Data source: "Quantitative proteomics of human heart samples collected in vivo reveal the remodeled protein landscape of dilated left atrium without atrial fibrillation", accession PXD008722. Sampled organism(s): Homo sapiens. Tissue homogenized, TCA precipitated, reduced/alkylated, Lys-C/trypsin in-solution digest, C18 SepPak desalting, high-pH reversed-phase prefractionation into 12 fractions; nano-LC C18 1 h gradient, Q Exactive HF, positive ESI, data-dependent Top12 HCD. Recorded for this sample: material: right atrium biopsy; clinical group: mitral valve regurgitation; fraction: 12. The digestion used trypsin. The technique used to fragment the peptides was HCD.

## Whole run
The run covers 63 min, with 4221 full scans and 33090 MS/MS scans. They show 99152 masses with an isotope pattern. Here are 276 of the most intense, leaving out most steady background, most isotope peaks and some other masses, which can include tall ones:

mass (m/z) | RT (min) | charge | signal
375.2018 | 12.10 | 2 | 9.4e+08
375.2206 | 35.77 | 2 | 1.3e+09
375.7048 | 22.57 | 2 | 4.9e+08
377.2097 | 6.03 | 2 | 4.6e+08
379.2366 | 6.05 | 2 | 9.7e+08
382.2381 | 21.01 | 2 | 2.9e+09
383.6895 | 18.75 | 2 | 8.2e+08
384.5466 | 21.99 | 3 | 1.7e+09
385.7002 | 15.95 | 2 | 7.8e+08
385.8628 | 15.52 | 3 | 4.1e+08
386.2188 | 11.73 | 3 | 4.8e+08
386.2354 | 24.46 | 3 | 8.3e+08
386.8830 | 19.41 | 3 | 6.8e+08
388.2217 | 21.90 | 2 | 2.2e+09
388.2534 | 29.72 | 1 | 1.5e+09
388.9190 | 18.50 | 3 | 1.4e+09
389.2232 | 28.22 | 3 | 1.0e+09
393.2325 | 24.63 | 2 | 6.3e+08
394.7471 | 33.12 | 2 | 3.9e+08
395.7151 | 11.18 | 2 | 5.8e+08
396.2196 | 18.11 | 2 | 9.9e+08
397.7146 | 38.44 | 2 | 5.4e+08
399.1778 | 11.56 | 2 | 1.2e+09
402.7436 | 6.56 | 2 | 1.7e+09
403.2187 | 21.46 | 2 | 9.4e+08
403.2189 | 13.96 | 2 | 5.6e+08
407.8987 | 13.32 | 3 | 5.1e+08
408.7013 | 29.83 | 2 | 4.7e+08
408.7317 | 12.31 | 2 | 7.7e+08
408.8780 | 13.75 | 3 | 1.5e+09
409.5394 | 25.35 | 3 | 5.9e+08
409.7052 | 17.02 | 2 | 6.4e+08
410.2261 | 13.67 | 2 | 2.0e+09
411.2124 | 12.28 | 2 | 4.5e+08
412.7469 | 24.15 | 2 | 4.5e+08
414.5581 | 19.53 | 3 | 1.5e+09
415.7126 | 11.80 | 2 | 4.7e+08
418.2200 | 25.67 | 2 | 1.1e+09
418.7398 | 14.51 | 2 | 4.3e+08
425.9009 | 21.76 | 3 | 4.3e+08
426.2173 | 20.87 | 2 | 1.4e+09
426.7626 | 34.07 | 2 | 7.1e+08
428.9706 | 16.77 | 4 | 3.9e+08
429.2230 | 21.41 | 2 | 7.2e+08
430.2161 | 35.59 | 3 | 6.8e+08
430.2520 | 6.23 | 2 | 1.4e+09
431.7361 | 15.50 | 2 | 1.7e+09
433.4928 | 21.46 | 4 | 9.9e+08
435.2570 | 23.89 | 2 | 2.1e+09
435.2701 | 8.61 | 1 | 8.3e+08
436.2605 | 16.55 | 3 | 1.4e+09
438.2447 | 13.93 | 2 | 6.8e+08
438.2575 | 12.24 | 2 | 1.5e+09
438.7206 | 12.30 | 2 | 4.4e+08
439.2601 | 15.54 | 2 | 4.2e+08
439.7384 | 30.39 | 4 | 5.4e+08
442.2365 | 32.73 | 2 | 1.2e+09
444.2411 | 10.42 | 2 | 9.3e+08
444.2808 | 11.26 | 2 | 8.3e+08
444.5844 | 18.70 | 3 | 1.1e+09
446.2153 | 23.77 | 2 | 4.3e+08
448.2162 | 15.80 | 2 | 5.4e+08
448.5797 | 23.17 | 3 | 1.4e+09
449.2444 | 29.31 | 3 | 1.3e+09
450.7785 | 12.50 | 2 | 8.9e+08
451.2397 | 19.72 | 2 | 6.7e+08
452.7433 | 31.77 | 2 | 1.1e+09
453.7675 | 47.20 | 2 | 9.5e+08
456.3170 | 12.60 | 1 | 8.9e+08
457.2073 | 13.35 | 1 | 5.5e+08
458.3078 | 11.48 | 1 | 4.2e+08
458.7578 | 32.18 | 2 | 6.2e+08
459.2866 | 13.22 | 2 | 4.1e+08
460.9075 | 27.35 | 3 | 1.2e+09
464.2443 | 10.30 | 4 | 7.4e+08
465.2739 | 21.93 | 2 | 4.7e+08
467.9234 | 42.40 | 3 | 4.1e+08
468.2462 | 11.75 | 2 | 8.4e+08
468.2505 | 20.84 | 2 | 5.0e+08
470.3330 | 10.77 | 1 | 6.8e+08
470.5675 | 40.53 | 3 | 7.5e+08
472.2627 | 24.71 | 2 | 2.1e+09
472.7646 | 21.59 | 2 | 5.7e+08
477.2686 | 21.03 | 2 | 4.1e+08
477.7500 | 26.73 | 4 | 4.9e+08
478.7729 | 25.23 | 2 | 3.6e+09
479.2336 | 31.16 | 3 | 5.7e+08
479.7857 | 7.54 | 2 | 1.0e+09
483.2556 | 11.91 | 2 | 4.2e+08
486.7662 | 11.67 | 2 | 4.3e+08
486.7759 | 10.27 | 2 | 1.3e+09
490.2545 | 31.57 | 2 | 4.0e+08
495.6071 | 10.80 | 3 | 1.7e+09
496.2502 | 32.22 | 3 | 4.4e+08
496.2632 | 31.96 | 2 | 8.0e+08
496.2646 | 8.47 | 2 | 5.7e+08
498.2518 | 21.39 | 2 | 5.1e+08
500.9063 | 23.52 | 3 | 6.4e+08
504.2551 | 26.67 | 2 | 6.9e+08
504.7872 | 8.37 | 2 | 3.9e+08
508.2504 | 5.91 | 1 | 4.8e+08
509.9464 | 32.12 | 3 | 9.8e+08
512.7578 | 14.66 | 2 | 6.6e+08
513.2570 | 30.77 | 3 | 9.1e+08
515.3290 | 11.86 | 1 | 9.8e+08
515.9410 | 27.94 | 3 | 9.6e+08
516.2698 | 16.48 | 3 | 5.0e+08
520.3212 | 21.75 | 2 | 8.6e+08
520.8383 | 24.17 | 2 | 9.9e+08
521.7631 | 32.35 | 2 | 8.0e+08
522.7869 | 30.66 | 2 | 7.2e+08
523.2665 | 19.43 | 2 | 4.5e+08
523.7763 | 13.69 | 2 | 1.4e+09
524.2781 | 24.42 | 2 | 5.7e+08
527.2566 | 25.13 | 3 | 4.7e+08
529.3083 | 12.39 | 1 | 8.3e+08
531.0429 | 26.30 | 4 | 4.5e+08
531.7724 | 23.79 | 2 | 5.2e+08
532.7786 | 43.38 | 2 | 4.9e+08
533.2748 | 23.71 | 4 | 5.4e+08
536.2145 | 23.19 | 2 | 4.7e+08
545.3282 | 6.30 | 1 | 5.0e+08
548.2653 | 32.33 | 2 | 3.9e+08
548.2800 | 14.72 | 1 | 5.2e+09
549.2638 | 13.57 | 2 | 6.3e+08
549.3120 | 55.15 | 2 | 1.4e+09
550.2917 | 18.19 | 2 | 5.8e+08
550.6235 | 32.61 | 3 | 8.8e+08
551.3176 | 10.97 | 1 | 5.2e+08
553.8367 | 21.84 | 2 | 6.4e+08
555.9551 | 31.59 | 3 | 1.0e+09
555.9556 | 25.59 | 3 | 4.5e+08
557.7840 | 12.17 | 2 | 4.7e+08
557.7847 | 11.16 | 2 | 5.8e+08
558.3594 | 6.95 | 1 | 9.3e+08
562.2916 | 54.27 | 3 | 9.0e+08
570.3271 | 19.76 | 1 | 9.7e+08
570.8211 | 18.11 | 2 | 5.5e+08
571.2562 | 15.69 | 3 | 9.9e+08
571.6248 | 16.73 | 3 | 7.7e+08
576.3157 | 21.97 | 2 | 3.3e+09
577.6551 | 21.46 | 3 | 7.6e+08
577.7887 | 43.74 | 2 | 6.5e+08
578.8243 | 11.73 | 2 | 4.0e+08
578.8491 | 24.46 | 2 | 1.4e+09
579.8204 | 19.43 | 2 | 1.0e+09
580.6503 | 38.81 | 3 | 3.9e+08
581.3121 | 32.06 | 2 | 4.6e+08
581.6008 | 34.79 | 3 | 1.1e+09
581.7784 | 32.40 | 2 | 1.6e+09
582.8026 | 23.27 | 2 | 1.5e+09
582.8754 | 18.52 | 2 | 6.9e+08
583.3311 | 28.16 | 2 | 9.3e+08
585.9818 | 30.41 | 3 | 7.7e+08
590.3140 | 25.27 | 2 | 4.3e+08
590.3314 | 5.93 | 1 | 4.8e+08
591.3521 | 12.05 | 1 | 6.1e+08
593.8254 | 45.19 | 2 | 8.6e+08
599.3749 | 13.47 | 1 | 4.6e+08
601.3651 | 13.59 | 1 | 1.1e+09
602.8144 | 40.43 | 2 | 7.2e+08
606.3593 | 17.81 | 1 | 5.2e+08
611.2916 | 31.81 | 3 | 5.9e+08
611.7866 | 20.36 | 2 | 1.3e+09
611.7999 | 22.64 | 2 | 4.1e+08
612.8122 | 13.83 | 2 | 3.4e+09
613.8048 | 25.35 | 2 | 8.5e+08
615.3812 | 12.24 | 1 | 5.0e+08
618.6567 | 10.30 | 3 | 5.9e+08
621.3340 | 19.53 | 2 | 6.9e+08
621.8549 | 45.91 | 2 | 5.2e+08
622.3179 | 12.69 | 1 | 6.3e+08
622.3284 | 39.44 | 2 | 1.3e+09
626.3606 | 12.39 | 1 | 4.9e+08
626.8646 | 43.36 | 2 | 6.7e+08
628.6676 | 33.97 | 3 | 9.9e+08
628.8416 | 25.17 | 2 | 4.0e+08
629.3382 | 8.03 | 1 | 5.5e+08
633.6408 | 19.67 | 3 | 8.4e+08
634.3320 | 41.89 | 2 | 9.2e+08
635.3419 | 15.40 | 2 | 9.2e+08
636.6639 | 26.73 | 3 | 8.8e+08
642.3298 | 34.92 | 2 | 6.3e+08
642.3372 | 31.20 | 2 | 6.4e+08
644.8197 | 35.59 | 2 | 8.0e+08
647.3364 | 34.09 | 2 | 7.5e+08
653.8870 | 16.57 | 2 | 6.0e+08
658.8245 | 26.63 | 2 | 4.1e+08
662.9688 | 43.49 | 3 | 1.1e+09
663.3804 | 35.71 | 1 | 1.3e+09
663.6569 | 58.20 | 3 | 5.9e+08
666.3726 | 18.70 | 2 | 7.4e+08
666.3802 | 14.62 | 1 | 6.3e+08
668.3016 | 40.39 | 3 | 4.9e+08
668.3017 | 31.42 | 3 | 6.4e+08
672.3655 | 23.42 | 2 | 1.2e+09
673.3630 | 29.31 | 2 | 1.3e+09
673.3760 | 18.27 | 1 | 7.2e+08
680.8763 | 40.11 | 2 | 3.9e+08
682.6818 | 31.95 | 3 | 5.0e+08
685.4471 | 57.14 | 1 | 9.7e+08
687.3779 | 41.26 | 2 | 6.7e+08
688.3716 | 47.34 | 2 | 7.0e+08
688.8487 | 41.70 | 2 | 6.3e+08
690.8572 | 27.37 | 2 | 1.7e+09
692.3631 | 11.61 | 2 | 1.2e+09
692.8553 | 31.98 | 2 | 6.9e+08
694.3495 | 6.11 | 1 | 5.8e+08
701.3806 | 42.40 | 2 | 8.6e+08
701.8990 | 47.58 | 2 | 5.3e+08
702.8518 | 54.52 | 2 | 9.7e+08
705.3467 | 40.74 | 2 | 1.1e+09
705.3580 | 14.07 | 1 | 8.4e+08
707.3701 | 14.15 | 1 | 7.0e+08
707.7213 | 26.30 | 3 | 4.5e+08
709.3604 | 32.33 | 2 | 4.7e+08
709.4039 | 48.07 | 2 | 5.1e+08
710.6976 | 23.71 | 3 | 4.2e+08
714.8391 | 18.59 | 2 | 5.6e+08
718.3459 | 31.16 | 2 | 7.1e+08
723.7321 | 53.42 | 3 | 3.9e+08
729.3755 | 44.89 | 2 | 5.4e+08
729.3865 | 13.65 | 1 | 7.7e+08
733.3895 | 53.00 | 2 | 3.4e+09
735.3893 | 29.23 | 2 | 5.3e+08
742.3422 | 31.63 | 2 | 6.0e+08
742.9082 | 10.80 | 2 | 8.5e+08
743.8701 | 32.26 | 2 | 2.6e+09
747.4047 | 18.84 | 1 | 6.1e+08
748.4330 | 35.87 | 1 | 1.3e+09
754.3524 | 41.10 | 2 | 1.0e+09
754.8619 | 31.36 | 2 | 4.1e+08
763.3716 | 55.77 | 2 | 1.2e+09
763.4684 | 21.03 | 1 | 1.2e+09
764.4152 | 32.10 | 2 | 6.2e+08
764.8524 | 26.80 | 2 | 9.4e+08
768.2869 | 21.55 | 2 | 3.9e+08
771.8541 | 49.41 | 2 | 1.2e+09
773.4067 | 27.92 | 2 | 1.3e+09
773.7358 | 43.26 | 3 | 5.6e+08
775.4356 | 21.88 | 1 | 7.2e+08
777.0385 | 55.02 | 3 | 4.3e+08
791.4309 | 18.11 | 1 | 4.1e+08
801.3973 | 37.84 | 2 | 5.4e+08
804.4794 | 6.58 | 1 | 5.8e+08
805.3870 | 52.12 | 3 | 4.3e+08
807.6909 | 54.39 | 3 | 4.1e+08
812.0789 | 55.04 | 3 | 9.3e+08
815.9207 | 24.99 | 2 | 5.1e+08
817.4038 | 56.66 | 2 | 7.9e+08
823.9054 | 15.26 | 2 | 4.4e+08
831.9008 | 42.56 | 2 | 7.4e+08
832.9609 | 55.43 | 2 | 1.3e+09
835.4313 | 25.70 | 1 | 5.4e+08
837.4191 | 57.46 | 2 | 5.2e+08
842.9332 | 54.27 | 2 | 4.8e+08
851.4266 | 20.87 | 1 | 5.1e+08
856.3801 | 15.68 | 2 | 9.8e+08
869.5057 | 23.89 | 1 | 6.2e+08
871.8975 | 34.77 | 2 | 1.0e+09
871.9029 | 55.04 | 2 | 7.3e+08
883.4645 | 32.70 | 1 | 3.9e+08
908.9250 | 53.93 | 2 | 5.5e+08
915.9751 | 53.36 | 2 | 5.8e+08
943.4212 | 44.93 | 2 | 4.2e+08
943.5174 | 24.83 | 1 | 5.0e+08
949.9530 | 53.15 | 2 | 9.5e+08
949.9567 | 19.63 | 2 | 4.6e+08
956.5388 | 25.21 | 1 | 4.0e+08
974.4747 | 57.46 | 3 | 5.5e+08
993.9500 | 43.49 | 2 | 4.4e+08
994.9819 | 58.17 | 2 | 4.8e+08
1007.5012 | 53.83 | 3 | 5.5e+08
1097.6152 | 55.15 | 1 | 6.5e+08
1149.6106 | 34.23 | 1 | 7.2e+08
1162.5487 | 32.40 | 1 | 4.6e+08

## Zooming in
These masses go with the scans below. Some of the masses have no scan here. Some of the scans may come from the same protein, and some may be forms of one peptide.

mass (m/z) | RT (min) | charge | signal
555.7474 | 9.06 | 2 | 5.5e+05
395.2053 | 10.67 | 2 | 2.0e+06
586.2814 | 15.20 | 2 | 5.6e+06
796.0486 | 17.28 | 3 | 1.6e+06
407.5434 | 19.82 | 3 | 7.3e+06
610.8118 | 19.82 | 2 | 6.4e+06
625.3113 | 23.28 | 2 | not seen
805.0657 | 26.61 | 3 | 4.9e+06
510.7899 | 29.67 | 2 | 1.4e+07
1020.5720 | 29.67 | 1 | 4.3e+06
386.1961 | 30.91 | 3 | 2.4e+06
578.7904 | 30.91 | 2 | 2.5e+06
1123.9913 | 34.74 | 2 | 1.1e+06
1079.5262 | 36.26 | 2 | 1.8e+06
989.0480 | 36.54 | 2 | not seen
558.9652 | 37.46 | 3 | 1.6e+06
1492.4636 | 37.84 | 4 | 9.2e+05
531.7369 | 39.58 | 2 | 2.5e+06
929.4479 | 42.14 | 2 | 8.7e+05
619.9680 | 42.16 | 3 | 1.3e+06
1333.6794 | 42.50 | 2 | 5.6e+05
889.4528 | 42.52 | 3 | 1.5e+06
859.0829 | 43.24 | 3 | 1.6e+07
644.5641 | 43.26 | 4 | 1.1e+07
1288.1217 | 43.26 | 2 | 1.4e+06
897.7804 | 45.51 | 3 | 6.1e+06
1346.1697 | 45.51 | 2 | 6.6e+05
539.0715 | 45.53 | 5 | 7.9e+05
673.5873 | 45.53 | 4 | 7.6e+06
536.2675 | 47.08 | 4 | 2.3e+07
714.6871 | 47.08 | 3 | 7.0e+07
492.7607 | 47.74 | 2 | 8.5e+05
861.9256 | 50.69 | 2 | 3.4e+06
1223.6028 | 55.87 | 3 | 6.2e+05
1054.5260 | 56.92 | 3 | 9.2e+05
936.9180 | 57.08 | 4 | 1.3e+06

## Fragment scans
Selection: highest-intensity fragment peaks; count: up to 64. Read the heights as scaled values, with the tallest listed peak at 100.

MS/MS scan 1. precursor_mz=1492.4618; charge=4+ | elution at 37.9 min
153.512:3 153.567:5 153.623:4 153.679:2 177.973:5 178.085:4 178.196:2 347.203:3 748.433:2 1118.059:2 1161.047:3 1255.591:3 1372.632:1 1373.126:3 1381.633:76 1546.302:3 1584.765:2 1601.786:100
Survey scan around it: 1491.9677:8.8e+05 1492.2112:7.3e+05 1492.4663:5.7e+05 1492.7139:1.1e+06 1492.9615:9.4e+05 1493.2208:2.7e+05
Suggested sequence: no peptide assigned

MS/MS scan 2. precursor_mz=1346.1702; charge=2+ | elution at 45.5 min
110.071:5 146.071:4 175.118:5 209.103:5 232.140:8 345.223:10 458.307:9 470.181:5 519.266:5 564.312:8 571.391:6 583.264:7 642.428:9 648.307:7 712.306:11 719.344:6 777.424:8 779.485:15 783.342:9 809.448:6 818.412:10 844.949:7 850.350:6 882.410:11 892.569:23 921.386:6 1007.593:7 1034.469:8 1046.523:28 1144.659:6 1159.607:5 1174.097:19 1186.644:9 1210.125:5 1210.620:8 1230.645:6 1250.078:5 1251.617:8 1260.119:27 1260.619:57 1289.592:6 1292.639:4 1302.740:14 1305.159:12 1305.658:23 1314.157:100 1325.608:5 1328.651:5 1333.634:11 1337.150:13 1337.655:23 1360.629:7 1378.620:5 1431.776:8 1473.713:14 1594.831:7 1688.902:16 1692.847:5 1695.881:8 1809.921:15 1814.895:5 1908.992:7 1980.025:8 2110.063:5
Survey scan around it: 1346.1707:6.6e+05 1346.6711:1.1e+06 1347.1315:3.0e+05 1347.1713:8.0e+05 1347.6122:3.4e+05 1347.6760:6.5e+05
Suggested sequence: HAM[+15.9949]NLEAVNTYEGTHDIHALILGR - 99%
From: Glutaryl-CoA dehydrogenase, mitochondrial (GCDH, Q92947)
Peak identities:
y1	175.118
y2	232.140
y3	345.223
y4	458.307
y5	571.391
y6	642.428
y7	779.485
y8	892.569
y9	1007.593
y10	1144.659
y13	1431.776
y14	1594.831
y15	1695.881
y16	1809.921
y17	1908.992
y18	1980.025
b2	209.103
b4	470.181
b5	583.264
b6	712.306
b7	783.342
b8	882.410
y19-NH3++	1046.523
b5-CH4SO	519.266
b6-CH4SO	648.307
b7-CH4SO	719.344
b8-CH4SO	818.412
b12-CH4SO	1325.608
precursor-H2O++	1337.150
precursor-NH3++	1337.655
H immonium	110.071

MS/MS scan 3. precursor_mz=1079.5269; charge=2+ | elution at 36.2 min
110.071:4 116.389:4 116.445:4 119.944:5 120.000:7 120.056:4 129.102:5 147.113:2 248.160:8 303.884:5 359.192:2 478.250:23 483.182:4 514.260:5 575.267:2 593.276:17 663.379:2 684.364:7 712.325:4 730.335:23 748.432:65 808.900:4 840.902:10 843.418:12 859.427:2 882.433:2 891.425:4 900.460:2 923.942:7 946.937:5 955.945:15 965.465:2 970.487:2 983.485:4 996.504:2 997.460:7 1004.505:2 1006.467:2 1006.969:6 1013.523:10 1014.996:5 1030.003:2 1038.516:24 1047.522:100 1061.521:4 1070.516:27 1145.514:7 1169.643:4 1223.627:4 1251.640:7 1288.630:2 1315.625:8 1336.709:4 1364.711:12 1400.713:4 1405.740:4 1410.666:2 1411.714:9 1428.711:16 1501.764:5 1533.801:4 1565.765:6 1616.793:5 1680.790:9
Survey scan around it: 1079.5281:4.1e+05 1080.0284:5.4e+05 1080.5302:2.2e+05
Suggested sequence: ERVEAVNM[+15.9949]AEGIIHDTETK - 99%
From: Stress-70 protein, mitochondrial (HSPA9, P38646)
Peak identities:
y1	147.113
y2	248.160
y4	478.250
y5	593.276
y6	730.335
y7	843.418
y9	1013.523
y18++	1014.996
b4	514.260
b6	684.364
b10	1145.514
b12	1315.625
b13	1428.711
b14	1565.765
b15	1680.790
b15++	840.902
b16++	891.425
b17++	955.945
b18++	1006.467
y1-H2O	129.102
y3-H2O	359.192
y5-H2O	575.267
y6-H2O	712.325
y9-NH3	996.504
b13-CH4SO	1364.711
b14-CH4SO	1501.764
b15-CH4SO	1616.793
b17-H2O++	946.937
b18-H2O++	997.460
a13	1400.713
precursor-CH4SO++	1047.522
precursor-H2O++	1070.516
internal HDTE	483.182
H immonium	110.071

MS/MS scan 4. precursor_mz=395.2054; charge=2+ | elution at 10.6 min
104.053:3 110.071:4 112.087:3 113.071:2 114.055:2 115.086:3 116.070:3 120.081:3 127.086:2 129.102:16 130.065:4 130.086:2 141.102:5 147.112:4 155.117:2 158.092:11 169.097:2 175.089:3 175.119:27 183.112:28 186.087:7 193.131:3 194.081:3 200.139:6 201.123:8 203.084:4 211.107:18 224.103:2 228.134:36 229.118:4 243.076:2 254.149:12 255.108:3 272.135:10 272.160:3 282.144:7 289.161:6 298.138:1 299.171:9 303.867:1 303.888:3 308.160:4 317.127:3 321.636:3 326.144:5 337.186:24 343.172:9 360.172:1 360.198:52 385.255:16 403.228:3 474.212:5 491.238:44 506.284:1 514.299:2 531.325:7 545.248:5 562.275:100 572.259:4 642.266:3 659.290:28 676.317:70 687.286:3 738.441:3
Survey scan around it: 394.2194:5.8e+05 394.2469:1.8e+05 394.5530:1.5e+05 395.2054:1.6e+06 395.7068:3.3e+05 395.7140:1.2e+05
Suggested sequence: LNAMANR - 99%
From: Phosphatidylinositol-3,5-bisphosphate 3-phosphatase MTMR6 (MTMR6, Q9Y217) (or a close relative)
Peak identities:
y1	175.119
y2	289.161
y3	360.198
y4	491.238
y5	562.275
y6	676.317
b2	228.134
b3	299.171
y1-NH3	158.092
y2-NH3	272.135
y3-NH3	343.172
y4-NH3	474.212
y5-NH3	545.248
y6-NH3	659.290
b2-NH3	211.107
b3-NH3	282.144
a2	200.139
internal AM-CO	175.089
internal NA	186.087
internal AM	203.084
internal NAM	317.127
M immonium	104.053
R-NH3 immonium	112.087

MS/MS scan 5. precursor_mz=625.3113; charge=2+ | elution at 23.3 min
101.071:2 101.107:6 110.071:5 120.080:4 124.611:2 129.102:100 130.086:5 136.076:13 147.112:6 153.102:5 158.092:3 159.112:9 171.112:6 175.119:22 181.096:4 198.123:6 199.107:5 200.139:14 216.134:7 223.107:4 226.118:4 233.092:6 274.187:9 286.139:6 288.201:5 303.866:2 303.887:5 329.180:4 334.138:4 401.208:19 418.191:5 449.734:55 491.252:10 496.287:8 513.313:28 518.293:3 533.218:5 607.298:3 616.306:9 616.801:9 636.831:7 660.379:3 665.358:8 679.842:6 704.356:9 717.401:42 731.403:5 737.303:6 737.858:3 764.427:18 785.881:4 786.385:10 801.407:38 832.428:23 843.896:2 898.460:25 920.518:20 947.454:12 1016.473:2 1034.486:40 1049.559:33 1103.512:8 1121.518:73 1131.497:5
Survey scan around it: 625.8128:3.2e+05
Suggested sequence: KSSDDGFPQIR - 99%
From: Sialate O-acetylesterase (SIAE, Q9HAT2)
Peak identities:
y1	175.119
y2	288.201
y4	513.313
y5	660.379
y6	717.401
y7	832.428
y8	947.454
y9	1034.486
y10	1121.518
b2	216.134
b4	418.191
b5	533.218
b7	737.303
y1-NH3	158.092
y4-NH3	496.287
y9-H2O	1016.473
y10-H2O	1103.512
b2-H2O	198.123
b2-NH3	199.107
b3-NH3	286.139
a1	101.107
precursor-H2O++	616.306
precursor-NH3++	616.801
internal PQ	226.118
Q immonium	101.071
F immonium	120.080
Likely also present: AKEGVVYVEVR (2+), giving b2 200.139, y2 274.187, b3 329.180, y5 665.358, y6 764.427, y8 920.518, y9 1049.559

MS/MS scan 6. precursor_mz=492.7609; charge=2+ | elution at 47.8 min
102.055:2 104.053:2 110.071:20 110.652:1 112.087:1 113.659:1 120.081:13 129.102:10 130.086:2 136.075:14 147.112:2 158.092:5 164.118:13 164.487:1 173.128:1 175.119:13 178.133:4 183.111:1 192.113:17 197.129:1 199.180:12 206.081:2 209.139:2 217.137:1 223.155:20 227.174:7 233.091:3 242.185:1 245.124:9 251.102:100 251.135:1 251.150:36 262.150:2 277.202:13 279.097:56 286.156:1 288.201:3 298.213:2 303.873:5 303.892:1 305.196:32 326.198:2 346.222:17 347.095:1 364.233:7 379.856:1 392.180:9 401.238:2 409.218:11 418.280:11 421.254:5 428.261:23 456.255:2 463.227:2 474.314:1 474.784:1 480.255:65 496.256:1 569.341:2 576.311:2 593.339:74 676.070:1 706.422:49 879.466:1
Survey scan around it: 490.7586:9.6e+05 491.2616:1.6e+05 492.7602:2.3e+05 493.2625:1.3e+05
Suggested sequence: DYLIAFSR - 99%
From: F-BAR and double SH3 domains protein 2 (FCHSD2, O94868)
Peak identities:
y1	175.119
y2	262.150
y3	409.218
y4	480.255
y5	593.339
y6	706.422
b2	279.097
b3	392.180
y1-NH3	158.092
y2-NH3	245.124
y4-NH3	463.227
a2	251.102
internal LI-CO	199.180
internal LI	227.174
internal LIA	298.213
R-NH3 immonium	112.087
F immonium	120.081
Y immonium	136.075

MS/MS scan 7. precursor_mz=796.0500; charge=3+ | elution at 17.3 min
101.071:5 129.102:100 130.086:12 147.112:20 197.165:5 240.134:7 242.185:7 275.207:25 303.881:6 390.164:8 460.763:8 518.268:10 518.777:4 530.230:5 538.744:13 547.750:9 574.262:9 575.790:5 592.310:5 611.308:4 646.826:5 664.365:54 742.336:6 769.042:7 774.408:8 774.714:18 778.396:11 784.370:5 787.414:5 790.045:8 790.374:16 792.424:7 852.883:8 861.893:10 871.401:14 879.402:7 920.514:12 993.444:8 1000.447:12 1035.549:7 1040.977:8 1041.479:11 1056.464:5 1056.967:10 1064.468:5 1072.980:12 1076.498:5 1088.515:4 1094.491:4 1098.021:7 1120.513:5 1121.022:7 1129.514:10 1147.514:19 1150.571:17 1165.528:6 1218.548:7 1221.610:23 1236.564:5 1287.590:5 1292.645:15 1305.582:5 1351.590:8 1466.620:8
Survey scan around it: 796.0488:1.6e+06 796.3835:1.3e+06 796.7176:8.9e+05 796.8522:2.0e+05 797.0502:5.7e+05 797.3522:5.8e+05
Suggested sequence: no peptide assigned

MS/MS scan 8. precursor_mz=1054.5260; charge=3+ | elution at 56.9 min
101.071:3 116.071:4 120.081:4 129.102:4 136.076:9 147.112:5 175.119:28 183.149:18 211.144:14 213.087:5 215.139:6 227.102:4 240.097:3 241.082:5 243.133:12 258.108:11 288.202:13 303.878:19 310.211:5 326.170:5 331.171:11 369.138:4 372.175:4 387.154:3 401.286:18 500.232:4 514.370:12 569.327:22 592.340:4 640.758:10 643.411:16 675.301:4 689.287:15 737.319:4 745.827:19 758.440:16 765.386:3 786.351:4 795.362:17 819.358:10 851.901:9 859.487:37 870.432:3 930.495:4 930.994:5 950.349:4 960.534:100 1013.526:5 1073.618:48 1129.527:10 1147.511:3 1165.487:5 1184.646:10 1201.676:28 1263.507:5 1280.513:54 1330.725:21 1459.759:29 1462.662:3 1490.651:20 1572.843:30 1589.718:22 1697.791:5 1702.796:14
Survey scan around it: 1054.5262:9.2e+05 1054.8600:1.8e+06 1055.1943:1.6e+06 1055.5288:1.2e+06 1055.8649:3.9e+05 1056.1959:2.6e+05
Suggested sequence: SSRPEFDW[+31.9898]QDPLVLEEQLTTDEILIR - 85%; alternatively none of these - 15%
From: Glutaryl-CoA dehydrogenase, mitochondrial (GCDH, Q92947)
Peak identities:
y1	175.119
y2	288.202
y3	401.286
y4	514.370
y5	643.411
y6	758.440
y7	859.487
y8	960.534
y9	1073.618
y10	1201.676
y11	1330.725
y12	1459.759
y13	1572.843
b3	331.171
b7	819.358
b9	1165.487
b10	1280.513
b10++	640.758
b11++	689.287
b12	1490.651
b12++	745.827
b13	1589.718
b13++	795.362
b14	1702.796
b14++	851.901
y10-NH3	1184.646
y10-H2O++	592.340
b12-NH3++	737.319
b13-H2O++	786.351
a12	1462.662
internal PL-CO	183.149
internal PL	211.144
internal DP	213.087
internal LT	215.139
internal PE	227.102
internal EQ-H2O	240.097
internal LE	243.133
internal EQ	258.108
internal PLV	310.211
internal DPL	326.170
internal LEE	372.175
internal LEEQ	500.232
Q immonium	101.071
F immonium	120.081

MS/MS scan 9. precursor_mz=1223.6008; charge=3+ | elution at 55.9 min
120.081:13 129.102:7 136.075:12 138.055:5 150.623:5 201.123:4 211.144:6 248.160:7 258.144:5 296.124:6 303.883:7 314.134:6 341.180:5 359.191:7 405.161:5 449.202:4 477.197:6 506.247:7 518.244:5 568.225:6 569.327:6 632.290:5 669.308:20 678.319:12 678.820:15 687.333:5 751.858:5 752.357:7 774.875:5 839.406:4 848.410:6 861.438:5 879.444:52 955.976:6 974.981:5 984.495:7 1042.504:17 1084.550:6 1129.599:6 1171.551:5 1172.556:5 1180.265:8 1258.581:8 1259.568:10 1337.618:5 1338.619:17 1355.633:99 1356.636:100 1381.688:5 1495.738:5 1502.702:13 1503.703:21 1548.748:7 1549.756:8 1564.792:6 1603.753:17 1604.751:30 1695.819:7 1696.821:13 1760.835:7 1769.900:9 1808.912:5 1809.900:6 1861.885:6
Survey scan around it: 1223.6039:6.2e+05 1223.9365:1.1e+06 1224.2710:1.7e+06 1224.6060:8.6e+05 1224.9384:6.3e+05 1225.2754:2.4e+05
Suggested sequence: YSSTEIVEGTRDPLFLTGVTFPSEYPIYEETK - 90%
From: Inositol polyphosphate 4-phosphatase type II (INPP4B, O15327)
Peak identities:
y2	248.160
y4	506.247
y5	669.308
y7	879.444
y8	1042.504
y9	1171.551
y10	1258.581
y11	1355.633
y11++	678.319
y12	1502.702
y12++	751.858
y13	1603.753
b5	568.225
b12	1338.619
b14	1548.748
b14++	774.875
b15	1695.819
b15++	848.410
b16	1808.912
y1-H2O	129.102
y3-H2O	359.191
y7-H2O	861.438
y11-H2O	1337.618
b15-H2O++	839.406
b18-H2O++	974.981
internal VT	201.123
internal PL	211.144
internal TGV	258.144
internal PSE-H2O	296.124
internal PSE	314.134
internal SSTE	405.161
internal PSEY	477.197
internal PIYEE	632.290
internal PSEYPI	687.333
F immonium	120.081
Y immonium	136.075
y11++ iso1	678.820
y12++ iso1	752.357
y9 iso1	1172.556
y11 iso1	1356.636
y12 iso1	1503.703
b14 iso1	1549.756
y13 iso1	1604.751
b15 iso1	1696.821
b16 iso1	1809.900

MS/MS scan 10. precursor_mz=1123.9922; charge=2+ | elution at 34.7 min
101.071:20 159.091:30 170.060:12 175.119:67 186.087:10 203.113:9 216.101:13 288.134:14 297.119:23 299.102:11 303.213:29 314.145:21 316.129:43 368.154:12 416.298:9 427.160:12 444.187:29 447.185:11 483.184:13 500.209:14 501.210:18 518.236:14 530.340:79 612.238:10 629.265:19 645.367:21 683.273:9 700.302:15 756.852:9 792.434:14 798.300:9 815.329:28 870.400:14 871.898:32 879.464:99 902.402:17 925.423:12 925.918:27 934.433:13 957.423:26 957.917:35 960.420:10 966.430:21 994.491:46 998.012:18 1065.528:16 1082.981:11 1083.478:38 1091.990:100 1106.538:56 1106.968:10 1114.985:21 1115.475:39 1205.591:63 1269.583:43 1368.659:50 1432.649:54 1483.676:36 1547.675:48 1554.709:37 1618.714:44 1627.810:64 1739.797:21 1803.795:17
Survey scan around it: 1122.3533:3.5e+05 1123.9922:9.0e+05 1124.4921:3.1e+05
Suggested sequence: WEQGQADYM[+15.9949]GADSFDNIKR - 99%
From: Glycogenin-1 (GYG1, P46976)
Peak identities:
y1	175.119
y2	303.213
y3	416.298
y4	530.340
y5	645.367
y6	792.434
y7	879.464
y8	994.491
y9	1065.528
y11	1269.583
y12	1432.649
y13	1547.675
y14	1618.714
y16	1803.795
y16++	902.402
y17++	966.430
b2	316.129
b3	444.187
b4	501.210
b5	629.265
b6	700.302
b7	815.329
y11-CH4SO	1205.591
y12-CH4SO	1368.659
y13-CH4SO	1483.676
y14-CH4SO	1554.709
y16-CH4SO	1739.797
y16-CH4SO++	870.400
y17-CH4SO++	934.433
y17-H2O++	957.423
y17-NH3++	957.917
b3-NH3	427.160
b5-NH3	612.238
b6-NH3	683.273
b7-NH3	798.300
a2	288.134
precursor-CH4SO++	1091.990
precursor-H2O++	1114.985
precursor-NH3++	1115.475
internal QG	186.087
internal QGQ	314.145
Q immonium	101.071
W immonium	159.091

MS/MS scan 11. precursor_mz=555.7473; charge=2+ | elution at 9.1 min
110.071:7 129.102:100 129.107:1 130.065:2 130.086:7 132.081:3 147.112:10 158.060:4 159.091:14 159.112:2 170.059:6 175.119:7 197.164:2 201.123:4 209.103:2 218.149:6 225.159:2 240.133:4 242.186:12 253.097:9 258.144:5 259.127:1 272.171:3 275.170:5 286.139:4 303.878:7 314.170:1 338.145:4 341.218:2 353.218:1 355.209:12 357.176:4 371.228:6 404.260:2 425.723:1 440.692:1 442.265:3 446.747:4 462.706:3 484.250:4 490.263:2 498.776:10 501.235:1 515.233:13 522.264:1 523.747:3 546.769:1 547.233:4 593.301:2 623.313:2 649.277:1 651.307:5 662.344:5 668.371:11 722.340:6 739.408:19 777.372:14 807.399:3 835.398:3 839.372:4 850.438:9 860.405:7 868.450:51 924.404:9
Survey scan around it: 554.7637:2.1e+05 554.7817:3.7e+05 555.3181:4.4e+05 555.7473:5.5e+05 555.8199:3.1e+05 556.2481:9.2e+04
Suggested sequence: WM[+15.9949]DEETRK - 90%
From: Endothelin-converting enzyme 1 (ECE1, P42892)
Peak identities:
y1	147.112
y3	404.260
y5	662.344
y6	777.372
y7	924.404
y7++	462.706
y1-H2O	129.102
y1-NH3	130.086
y7-CH4SO	860.405
precursor-CH4SO++	523.747
precursor-NH3++	547.233
W immonium	159.091
Likely also present: LKEAIAEHAK (2+), giving y2 218.149, b2 242.186, y3 355.209, b3 371.228, b4 442.265, y4 484.250, y6 668.371, y7 739.408, y8 868.450

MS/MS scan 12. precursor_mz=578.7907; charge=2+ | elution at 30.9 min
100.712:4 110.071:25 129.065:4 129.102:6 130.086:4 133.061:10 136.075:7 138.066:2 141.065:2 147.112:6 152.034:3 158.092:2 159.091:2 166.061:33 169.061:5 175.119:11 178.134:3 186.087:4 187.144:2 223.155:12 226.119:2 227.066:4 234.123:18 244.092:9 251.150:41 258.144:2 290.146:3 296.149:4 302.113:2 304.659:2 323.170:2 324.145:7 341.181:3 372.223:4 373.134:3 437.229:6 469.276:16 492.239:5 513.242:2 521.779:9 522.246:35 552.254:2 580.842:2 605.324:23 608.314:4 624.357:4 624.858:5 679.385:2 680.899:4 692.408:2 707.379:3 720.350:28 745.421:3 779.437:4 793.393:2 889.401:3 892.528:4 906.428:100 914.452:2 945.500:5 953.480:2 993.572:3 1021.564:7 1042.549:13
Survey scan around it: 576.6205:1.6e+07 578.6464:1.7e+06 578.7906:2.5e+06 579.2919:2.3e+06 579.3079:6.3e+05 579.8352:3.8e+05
Suggested sequence: IHWDLSTER - 99%
From: AarF domain-containing protein kinase 1 (ADCK1, Q86TW2)
Peak identities:
y1	175.119
y4	492.239
y5	605.324
y6	720.350
y7	906.428
y8++	522.246
b2	251.150
b3	437.229
b4	552.254
y1-NH3	158.092
y7-NH3	889.401
y8-H2O++	513.242
a2	223.155
internal HW-CO	296.149
internal WD	302.113
internal HW	324.145
H immonium	110.071
W immonium	159.091

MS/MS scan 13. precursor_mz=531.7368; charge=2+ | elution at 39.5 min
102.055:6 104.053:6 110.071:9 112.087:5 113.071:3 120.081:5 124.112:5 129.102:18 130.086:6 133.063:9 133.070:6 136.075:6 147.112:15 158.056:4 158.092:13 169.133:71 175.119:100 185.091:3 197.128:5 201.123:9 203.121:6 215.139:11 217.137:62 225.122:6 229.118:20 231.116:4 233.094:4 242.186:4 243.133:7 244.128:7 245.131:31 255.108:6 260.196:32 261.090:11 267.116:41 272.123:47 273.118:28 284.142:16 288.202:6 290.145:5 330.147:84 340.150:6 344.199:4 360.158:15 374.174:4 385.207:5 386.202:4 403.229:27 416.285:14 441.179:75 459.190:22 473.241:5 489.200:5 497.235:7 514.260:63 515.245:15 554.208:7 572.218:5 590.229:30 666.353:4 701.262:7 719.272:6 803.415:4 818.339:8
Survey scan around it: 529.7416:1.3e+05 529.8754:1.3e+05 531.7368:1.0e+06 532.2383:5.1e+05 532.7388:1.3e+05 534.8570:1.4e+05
Suggested sequence: not identified

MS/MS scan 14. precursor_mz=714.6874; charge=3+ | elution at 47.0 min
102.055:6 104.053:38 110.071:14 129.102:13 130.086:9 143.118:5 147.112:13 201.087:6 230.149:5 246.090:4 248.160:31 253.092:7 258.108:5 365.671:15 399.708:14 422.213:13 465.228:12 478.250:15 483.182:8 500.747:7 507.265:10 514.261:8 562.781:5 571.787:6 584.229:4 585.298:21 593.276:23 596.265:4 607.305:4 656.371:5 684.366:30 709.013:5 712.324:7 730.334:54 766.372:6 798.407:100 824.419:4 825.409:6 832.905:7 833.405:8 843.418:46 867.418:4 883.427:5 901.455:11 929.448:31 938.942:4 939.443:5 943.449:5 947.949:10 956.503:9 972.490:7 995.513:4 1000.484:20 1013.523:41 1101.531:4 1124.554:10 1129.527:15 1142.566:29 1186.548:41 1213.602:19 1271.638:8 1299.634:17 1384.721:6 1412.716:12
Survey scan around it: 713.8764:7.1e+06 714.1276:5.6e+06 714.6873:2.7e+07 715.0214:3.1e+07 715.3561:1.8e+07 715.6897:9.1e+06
Relative to scan 3, this peptide measures about 16.00 Da lighter. Recurring here: scan 3's b6, y1, y2, y4, y5, y6, y7 and y9. Moved by the same mass, divided by the ion's charge: that scan's b10 to 1129.527, b12 to 1299.634, b13 to 1412.716, b15++ to 832.905, b16++ to 883.427.
Suggested sequence: ERVEAVNMAEGIIHDTETK - 95%
From: Stress-70 protein, mitochondrial (HSPA9, P38646)
Peak identities:
y1	147.112
y2	248.160
y4	478.250
y5	593.276
y6	730.334
y6++	365.671
y7	843.418
y7++	422.213
y8	956.503
y9	1013.523
y9++	507.265
y10	1142.566
y10++	571.787
y11	1213.602
y11++	607.305
b4	514.261
b5	585.298
b6	684.366
b7	798.407
b7++	399.708
b8	929.448
b8++	465.228
b9	1000.484
b9++	500.747
b10	1129.527
b11	1186.548
b12	1299.634
b13	1412.716
b15++	832.905
b16++	883.427
b17++	947.949
y1-H2O	129.102
y1-NH3	130.086
y2-H2O	230.149
y6-H2O	712.324
y7-H2O	825.409
y9-H2O	995.513
y10-H2O	1124.554
y10-H2O++	562.781
b17-H2O++	938.942
b17-NH3++	939.443
a1	102.055
a6	656.371
a8	901.455
a9	972.490
a10	1101.531
a12	1271.638
a13	1384.721
precursor-NH3+++	709.013
internal EA	201.087
internal NM	246.090
internal HD	253.092
internal AEG	258.108
internal HDTE	483.182
M immonium	104.053
H immonium	110.071
b15++ iso1	833.405

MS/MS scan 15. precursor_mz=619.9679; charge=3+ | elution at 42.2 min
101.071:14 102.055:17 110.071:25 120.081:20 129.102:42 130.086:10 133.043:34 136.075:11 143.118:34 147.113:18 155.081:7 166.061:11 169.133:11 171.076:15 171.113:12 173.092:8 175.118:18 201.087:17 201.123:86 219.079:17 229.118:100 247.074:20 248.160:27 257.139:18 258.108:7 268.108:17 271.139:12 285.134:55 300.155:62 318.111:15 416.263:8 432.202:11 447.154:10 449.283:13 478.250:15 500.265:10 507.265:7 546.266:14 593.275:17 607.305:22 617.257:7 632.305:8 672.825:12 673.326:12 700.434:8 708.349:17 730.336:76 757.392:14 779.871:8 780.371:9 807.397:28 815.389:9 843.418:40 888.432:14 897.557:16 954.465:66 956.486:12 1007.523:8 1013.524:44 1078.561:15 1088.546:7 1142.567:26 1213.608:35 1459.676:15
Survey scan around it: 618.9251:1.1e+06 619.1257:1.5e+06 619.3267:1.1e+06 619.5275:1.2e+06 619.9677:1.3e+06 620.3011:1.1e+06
Compared with scan 14, the neutral mass is about 284.16 Da lighter. Recurring here: that scan's y5, y6, y7, y9, y9++, y10, y11 and y11++.
Suggested sequence: VEAVN[+0.9840]MAEGIIHDTETK - 98%
From: Stress-70 protein, mitochondrial (HSPA9, P38646)
Peak identities:
y1	147.113
y2	248.160
y4	478.250
y5	593.275
y6	730.336
y7	843.418
y9	1013.524
y9++	507.265
y10	1142.567
y11	1213.608
y11++	607.305
y12++	672.825
y13	1459.676
y14++	779.871
y15++	815.389
b2	229.118
b3	300.155
y1-H2O	129.102
y1-NH3	130.086
a2	201.123
internal AV-CO	143.118
internal AV	171.113
internal EA-CO	173.092
internal EA	201.087
internal N[+0.9840]M-CO	219.079
internal N[+0.9840]M	247.074
internal AEG	258.108
internal N[+0.9840]MA	318.111
internal N[+0.9840]MAE	447.154
E immonium	102.055
H immonium	110.071
y12++ iso1	673.326
y14++ iso1	780.371

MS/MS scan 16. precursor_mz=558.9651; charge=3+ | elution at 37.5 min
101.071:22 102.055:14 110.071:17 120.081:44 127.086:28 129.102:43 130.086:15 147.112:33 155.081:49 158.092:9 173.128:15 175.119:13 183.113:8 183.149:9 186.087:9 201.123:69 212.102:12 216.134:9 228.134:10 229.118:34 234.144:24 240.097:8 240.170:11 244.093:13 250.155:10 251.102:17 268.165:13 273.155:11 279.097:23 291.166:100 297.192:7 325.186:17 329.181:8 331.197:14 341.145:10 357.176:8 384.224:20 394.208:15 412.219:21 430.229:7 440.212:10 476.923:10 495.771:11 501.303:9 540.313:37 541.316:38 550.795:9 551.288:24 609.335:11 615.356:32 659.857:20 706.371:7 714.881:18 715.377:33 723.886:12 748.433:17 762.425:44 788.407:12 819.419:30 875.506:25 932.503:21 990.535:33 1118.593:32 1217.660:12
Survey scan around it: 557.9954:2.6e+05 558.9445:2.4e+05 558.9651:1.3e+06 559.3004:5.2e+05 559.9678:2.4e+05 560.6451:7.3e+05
Suggested sequence: VQ[+0.9840]QTVQDLFGRAPSK - 98%
From: Stress-70 protein, mitochondrial (HSPA9, P38646)
Peak identities:
y1	147.112
y2	234.144
y3	331.197
y6	615.356
y7	762.425
y8	875.506
y9	990.535
y9++	495.771
y10	1118.593
y11	1217.660
y11++	609.335
y12++	659.857
y13++	723.886
y14++	788.407
b2	229.118
b3	357.176
y1-H2O	129.102
y1-NH3	130.086
y2-H2O	216.134
y4-H2O	384.224
y10-H2O++	550.795
y10-NH3++	551.288
y13-H2O++	714.881
y13-NH3++	715.377
b4-H2O	440.212
a2	201.123
a3	329.181
internal VQ	228.134
internal QD	244.093
Q immonium	101.071
F immonium	120.081

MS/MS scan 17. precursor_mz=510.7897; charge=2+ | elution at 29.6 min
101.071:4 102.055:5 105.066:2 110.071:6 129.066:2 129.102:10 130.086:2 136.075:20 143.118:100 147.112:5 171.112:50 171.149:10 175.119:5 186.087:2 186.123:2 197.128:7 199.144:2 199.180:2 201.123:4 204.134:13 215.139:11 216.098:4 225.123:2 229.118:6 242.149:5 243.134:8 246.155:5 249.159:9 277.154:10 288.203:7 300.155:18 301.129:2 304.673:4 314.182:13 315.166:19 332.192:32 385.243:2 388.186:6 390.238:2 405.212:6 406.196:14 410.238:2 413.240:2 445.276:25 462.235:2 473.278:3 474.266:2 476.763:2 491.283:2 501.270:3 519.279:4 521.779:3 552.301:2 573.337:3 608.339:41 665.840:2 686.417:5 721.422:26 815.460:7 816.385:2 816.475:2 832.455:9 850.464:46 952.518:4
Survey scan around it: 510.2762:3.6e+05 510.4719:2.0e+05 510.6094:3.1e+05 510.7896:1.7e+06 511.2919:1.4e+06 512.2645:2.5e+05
Suggested sequence: AVEIYIQGK - 99%
From: Voltage-dependent calcium channel subunit alpha-2/delta-1 (CACNA2D1, P54289)
Peak identities:
y1	147.112
y2	204.134
y3	332.192
y4	445.276
y5	608.339
y5++	304.673
y6	721.422
y7	850.464
b2	171.112
b3	300.155
b4	413.240
y1-H2O	129.102
y1-NH3	130.086
y2-H2O	186.123
y3-H2O	314.182
y3-NH3	315.166
y7-H2O	832.455
a2	143.118
a4	385.243
internal QG	186.087
internal VE-CO	201.123
internal EI-CO	215.139
internal EI-H2O	225.123
internal VE	229.118
internal IQ	242.149
internal EI	243.134
internal IY-CO	249.159
internal IY	277.154
internal EIY-H2O	388.186
internal IYI	390.238
internal YIQ	405.212
internal EIY	406.196
internal YIQG	462.235
internal EIYI	519.279
Q immonium	101.071
E immonium	102.055
Y immonium	136.075

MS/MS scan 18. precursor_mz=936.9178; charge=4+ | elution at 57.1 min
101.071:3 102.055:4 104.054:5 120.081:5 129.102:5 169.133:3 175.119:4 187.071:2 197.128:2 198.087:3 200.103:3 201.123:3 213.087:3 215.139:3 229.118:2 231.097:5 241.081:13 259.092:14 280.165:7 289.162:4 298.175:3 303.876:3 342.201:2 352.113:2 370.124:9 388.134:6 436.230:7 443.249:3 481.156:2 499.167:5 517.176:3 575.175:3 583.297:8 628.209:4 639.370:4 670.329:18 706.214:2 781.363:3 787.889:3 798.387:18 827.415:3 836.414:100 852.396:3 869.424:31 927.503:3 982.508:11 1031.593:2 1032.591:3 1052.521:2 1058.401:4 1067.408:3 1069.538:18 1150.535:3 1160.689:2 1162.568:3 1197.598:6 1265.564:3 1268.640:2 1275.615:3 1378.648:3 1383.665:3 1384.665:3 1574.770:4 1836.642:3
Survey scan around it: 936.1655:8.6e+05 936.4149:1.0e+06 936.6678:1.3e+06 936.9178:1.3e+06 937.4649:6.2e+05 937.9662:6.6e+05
Suggested sequence: EEEEEEEDDDEEEKAPVTLLDAQSLAQSFFNR selected as M+3 - 90%
From: Protein phosphatase 1F (PPM1F, P49593)
Peak identities:
y1	175.119
y2	289.162
y3	436.230
y4	583.297
y5	670.329
y6	798.387
y7	869.424
y8	982.508
y9	1069.538
y10	1197.598
y11	1268.640
y12	1383.665
b2	259.092
b3	388.134
b4	517.176
y6-NH3	781.363
y7-NH3	852.396
y9-NH3	1052.521
b2-H2O	241.081
b3-H2O	370.124
b4-H2O	499.167
b5-H2O	628.209
b18-NH3++	1058.401
a1	102.055
a2	231.097
internal PV-CO	169.133
internal DA	187.071
internal PV	197.128
internal AQ	200.103
internal VT	201.123
internal TL	215.139
internal LD	229.118
internal PVT-H2O	280.165
internal PVT	298.175
internal LLD	342.201
internal TLLD	443.249
internal PVTLLD	639.370
Q immonium	101.071
F immonium	120.081
y12 iso1	1384.665

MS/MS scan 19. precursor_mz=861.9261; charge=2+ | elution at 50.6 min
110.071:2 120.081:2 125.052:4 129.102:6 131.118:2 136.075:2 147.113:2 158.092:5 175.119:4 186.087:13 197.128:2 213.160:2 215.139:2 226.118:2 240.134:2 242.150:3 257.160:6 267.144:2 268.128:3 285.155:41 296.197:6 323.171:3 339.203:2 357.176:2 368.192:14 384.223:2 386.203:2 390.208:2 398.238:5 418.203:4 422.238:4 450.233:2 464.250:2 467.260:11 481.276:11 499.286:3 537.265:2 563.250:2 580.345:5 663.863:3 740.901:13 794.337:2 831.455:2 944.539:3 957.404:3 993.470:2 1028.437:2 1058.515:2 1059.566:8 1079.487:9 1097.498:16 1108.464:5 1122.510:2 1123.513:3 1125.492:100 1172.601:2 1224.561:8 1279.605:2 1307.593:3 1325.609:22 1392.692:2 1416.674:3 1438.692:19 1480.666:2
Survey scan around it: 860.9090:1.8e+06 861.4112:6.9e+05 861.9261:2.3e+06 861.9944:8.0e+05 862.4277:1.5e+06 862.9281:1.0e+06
Suggested sequence: NAVITVPAYFNDS[+27.9949]QR - 85%; alternatively none of these - 15%
From: Stress-70 protein, mitochondrial (HSPA9, P38646) (or a close relative)
Peak identities:
y1	175.119
y3	418.203
y6	794.337
y7	957.404
y8	1028.437
y9	1125.492
y9++	563.250
y10	1224.561
y11	1325.609
y12	1438.692
b2	186.087
b3	285.155
b4	398.238
b5	499.286
y9-NH3	1108.464
y11-H2O	1307.593
b3-H2O	267.144
b3-NH3	268.128
b5-H2O	481.276
b6-H2O	580.345
b11-H2O	1172.601
a2	158.092
a3	257.160
internal VP	197.128
internal VI	213.160
internal IT	215.139
F immonium	120.081
Y immonium	136.075

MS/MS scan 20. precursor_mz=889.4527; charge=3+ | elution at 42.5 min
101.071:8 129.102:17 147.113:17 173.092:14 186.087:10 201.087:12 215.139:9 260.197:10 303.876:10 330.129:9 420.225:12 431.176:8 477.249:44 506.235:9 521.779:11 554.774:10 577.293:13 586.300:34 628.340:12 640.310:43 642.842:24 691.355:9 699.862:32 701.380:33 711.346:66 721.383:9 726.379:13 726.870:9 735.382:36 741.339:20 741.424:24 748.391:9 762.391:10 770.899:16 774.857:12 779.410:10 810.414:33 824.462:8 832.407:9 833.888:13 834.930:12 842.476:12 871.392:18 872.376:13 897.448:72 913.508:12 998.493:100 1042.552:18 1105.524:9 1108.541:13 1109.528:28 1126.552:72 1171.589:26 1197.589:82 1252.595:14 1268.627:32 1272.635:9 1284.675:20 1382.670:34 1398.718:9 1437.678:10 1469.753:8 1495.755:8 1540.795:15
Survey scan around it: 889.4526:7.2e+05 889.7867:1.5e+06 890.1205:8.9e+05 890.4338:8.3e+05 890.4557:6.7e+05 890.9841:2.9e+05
Suggested sequence: ERDKVLTAEELNAAQTSVAYGC[+57.0215]IK - 99%
From: Arginine--tRNA ligase, cytoplasmic (RARS1, P54136)
Peak identities:
y1	147.113
y2	260.197
y3	420.225
y4	477.249
y5	640.310
y6	711.346
y7	810.414
y8	897.448
y9	998.493
y10	1126.552
y11	1197.589
y12	1268.627
y13	1382.670
y14	1495.755
b5	628.340
b6	741.424
b7	842.476
b8	913.508
b9	1042.552
b9++	521.779
b10	1171.589
b10++	586.300
b11	1284.675
b11++	642.842
b12	1398.718
b12++	699.862
b13	1469.753
b13++	735.382
b14	1540.795
b14++	770.899
b15++	834.930
y1-H2O	129.102
y10-H2O	1108.541
y10-NH3	1109.528
y10-H2O++	554.774
b7-H2O	824.462
b10-H2O++	577.293
b12-NH3++	691.355
b13-H2O++	726.379
b13-NH3++	726.870
b14-NH3++	762.391
internal TA	173.092
internal NA	186.087
internal AE	201.087
internal LT	215.139
internal AEE	330.129
internal TAEE	431.176
Q immonium	101.071

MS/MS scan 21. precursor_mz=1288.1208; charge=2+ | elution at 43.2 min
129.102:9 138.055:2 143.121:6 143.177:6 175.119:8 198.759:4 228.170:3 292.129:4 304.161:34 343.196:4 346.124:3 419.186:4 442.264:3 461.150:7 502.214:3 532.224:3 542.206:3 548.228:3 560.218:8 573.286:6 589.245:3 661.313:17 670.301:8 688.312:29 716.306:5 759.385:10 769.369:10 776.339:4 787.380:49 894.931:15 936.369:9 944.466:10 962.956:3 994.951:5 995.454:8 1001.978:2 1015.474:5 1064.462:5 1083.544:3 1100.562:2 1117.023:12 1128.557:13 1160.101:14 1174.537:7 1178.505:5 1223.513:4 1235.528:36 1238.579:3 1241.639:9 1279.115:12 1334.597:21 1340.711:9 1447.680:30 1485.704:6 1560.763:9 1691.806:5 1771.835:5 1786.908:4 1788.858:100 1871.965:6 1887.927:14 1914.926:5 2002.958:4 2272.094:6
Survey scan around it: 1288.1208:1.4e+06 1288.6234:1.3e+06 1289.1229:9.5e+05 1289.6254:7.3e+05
Suggested sequence: VKDTEDVPMILVGNKC[+57.0215]DLEDER - 99%
From: Ras-related protein Rap-1A (RAP1A, P62834)
Peak identities:
y1	175.119
y2	304.161
y3	419.186
y4	548.228
y5	661.313
y6	776.339
y7	936.369
y8	1064.462
y9	1178.505
y10	1235.528
y11	1334.597
y12	1447.680
y13	1560.763
y14	1691.806
y15	1788.858
y15++	894.931
y16	1887.927
y16++	944.466
y17	2002.958
y17++	1001.978
y19++	1117.023
y20++	1174.537
y21++	1238.579
b2	228.170
b3	343.196
b5	573.286
b6	688.312
b7	787.380
b9	1015.474
b10	1128.557
b11	1241.639
b12	1340.711
b17	1914.926
b20	2272.094
y15-NH3	1771.835
b6-H2O	670.301
b7-H2O	769.369
a7	759.385
a10	1100.562
precursor-H2O++	1279.115
internal DTE	346.124
internal DTED	461.150

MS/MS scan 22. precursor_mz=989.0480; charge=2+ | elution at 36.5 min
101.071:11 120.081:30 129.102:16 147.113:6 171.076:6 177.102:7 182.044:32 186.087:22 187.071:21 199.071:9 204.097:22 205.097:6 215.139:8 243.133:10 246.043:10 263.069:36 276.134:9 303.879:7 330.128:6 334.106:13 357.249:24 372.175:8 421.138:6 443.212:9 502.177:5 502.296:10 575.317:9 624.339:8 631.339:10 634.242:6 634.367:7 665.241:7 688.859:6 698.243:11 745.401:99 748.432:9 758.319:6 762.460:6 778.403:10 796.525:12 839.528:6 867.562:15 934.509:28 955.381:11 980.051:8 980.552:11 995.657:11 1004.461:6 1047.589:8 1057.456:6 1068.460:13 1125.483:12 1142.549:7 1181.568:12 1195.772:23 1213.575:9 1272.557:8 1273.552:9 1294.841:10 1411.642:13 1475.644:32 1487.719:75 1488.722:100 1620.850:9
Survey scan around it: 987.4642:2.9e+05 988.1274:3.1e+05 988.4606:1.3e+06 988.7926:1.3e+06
Suggested sequence: ESDTSYVSLKAPLTKPLK - 90%
From: C-reactive protein (CRP, P02741)
Peak identities:
y1	147.113
y3	357.249
y7	796.525
y8	867.562
y9	995.657
y11	1195.772
y12	1294.841
b11	1181.568
b15	1620.850
y1-H2O	129.102
b2-H2O	199.071
b5-H2O	502.177
b6-H2O	665.241

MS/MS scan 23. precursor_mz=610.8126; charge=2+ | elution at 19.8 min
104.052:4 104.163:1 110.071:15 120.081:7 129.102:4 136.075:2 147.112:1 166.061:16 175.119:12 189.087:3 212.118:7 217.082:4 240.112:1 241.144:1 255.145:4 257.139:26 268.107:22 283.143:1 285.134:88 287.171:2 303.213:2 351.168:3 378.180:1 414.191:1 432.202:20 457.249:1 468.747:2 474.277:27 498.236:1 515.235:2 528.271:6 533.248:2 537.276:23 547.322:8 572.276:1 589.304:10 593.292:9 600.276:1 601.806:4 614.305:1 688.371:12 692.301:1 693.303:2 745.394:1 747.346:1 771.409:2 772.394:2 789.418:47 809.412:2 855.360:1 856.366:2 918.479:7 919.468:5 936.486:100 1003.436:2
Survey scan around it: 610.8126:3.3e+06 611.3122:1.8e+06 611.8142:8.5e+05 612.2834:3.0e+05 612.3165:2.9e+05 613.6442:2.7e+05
Suggested sequence: FHFTVDGNKR - 99%
From: Succinate dehydrogenase [ubiquinone] flavoprotein subunit, mitochondrial (SDHA, P31040)
Peak identities:
y1	175.119
y2	303.213
y4	474.277
y5	589.304
y6	688.371
y7	789.418
y8	936.486
y8++	468.747
y9++	537.276
b2	285.134
b3	432.202
b4	533.248
b6	747.346
y4-NH3	457.249
y5-NH3	572.276
y7-H2O	771.409
y7-NH3	772.394
y8-H2O	918.479
y8-NH3	919.468
y9-H2O++	528.271
b3-H2O	414.191
b4-H2O	515.235
b5-H2O	614.305
a2	257.139
precursor-H2O++	601.806
H immonium	110.071
F immonium	120.081

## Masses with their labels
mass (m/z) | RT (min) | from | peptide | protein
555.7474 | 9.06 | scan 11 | WM[+15.9949]DEETRK | ECE1
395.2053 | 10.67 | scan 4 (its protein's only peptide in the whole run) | LNAMANR | MTMR6 (or a close relative) (rests on one peptide)
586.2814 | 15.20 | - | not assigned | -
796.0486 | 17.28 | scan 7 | not assigned | -
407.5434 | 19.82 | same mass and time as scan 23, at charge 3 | FHFTVDGNKR | SDHA
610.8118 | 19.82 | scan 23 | FHFTVDGNKR | SDHA
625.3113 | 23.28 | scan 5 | KSSDDGFPQIR | SIAE
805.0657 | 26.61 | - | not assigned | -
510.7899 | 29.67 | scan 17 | AVEIYIQGK | CACNA2D1
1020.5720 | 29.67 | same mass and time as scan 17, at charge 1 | AVEIYIQGK | CACNA2D1
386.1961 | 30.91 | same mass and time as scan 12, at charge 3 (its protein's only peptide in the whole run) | IHWDLSTER | ADCK1 (rests on one peptide)
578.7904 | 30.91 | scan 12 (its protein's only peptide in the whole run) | IHWDLSTER | ADCK1 (rests on one peptide)
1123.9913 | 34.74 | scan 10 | WEQGQADYM[+15.9949]GADSFDNIKR | GYG1
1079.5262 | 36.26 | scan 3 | ERVEAVNM[+15.9949]AEGIIHDTETK | HSPA9
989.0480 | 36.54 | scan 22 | ESDTSYVSLKAPLTKPLK | CRP
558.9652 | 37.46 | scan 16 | VQ[+0.9840]QTVQDLFGRAPSK | HSPA9
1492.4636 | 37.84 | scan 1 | not assigned | -
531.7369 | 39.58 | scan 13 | not assigned | -
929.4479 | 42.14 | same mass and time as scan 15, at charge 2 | VEAVN[+0.9840]MAEGIIHDTETK | HSPA9
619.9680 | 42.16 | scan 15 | VEAVN[+0.9840]MAEGIIHDTETK | HSPA9
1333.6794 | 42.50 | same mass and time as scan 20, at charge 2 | ERDKVLTAEELNAAQTSVAYGC[+57.0215]IK | RARS1
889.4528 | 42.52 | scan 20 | ERDKVLTAEELNAAQTSVAYGC[+57.0215]IK | RARS1
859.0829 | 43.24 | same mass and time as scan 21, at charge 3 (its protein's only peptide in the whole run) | VKDTEDVPMILVGNKC[+57.0215]DLEDER | RAP1A (rests on one peptide)
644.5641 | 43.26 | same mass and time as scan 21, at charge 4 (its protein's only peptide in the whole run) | VKDTEDVPMILVGNKC[+57.0215]DLEDER | RAP1A (rests on one peptide)
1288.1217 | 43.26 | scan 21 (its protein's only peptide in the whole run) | VKDTEDVPMILVGNKC[+57.0215]DLEDER | RAP1A (rests on one peptide)
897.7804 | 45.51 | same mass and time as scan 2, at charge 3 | HAM[+15.9949]NLEAVNTYEGTHDIHALILGR | GCDH
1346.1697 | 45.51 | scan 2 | HAM[+15.9949]NLEAVNTYEGTHDIHALILGR | GCDH
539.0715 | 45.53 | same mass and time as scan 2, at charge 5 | HAM[+15.9949]NLEAVNTYEGTHDIHALILGR | GCDH
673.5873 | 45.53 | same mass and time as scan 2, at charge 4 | HAM[+15.9949]NLEAVNTYEGTHDIHALILGR | GCDH
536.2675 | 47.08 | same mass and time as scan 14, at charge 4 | ERVEAVNMAEGIIHDTETK | HSPA9
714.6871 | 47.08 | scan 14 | ERVEAVNMAEGIIHDTETK | HSPA9
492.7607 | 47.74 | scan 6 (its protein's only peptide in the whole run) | DYLIAFSR | FCHSD2 (rests on one peptide)
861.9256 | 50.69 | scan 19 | NAVITVPAYFNDS[+27.9949]QR | HSPA9 (or a close relative)
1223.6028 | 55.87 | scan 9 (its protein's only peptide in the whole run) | YSSTEIVEGTRDPLFLTGVTFPSEYPIYEETK | INPP4B (rests on one peptide)
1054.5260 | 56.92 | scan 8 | SSRPEFDW[+31.9898]QDPLVLEEQLTTDEILIR | GCDH
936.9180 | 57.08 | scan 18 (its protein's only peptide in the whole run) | EEEEEEEDDDEEEKAPVTLLDAQSLAQSFFNR selected as M+3 | PPM1F (rests on one peptide)

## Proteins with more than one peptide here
- Scans 2 and 8: 2 peptides of Glutaryl-CoA dehydrogenase, mitochondrial (GCDH, Q92947). These scans cover residues 43-68 and 403-426 of its 438 residues.
- Scans 3, 14, 15, 16 and 19: 4 peptides of Stress-70 protein, mitochondrial (HSPA9, P38646). These scans cover residues 188-202, 395-409 and 577-595 of its 679 residues. 1 of the peptides could also come from a close relative.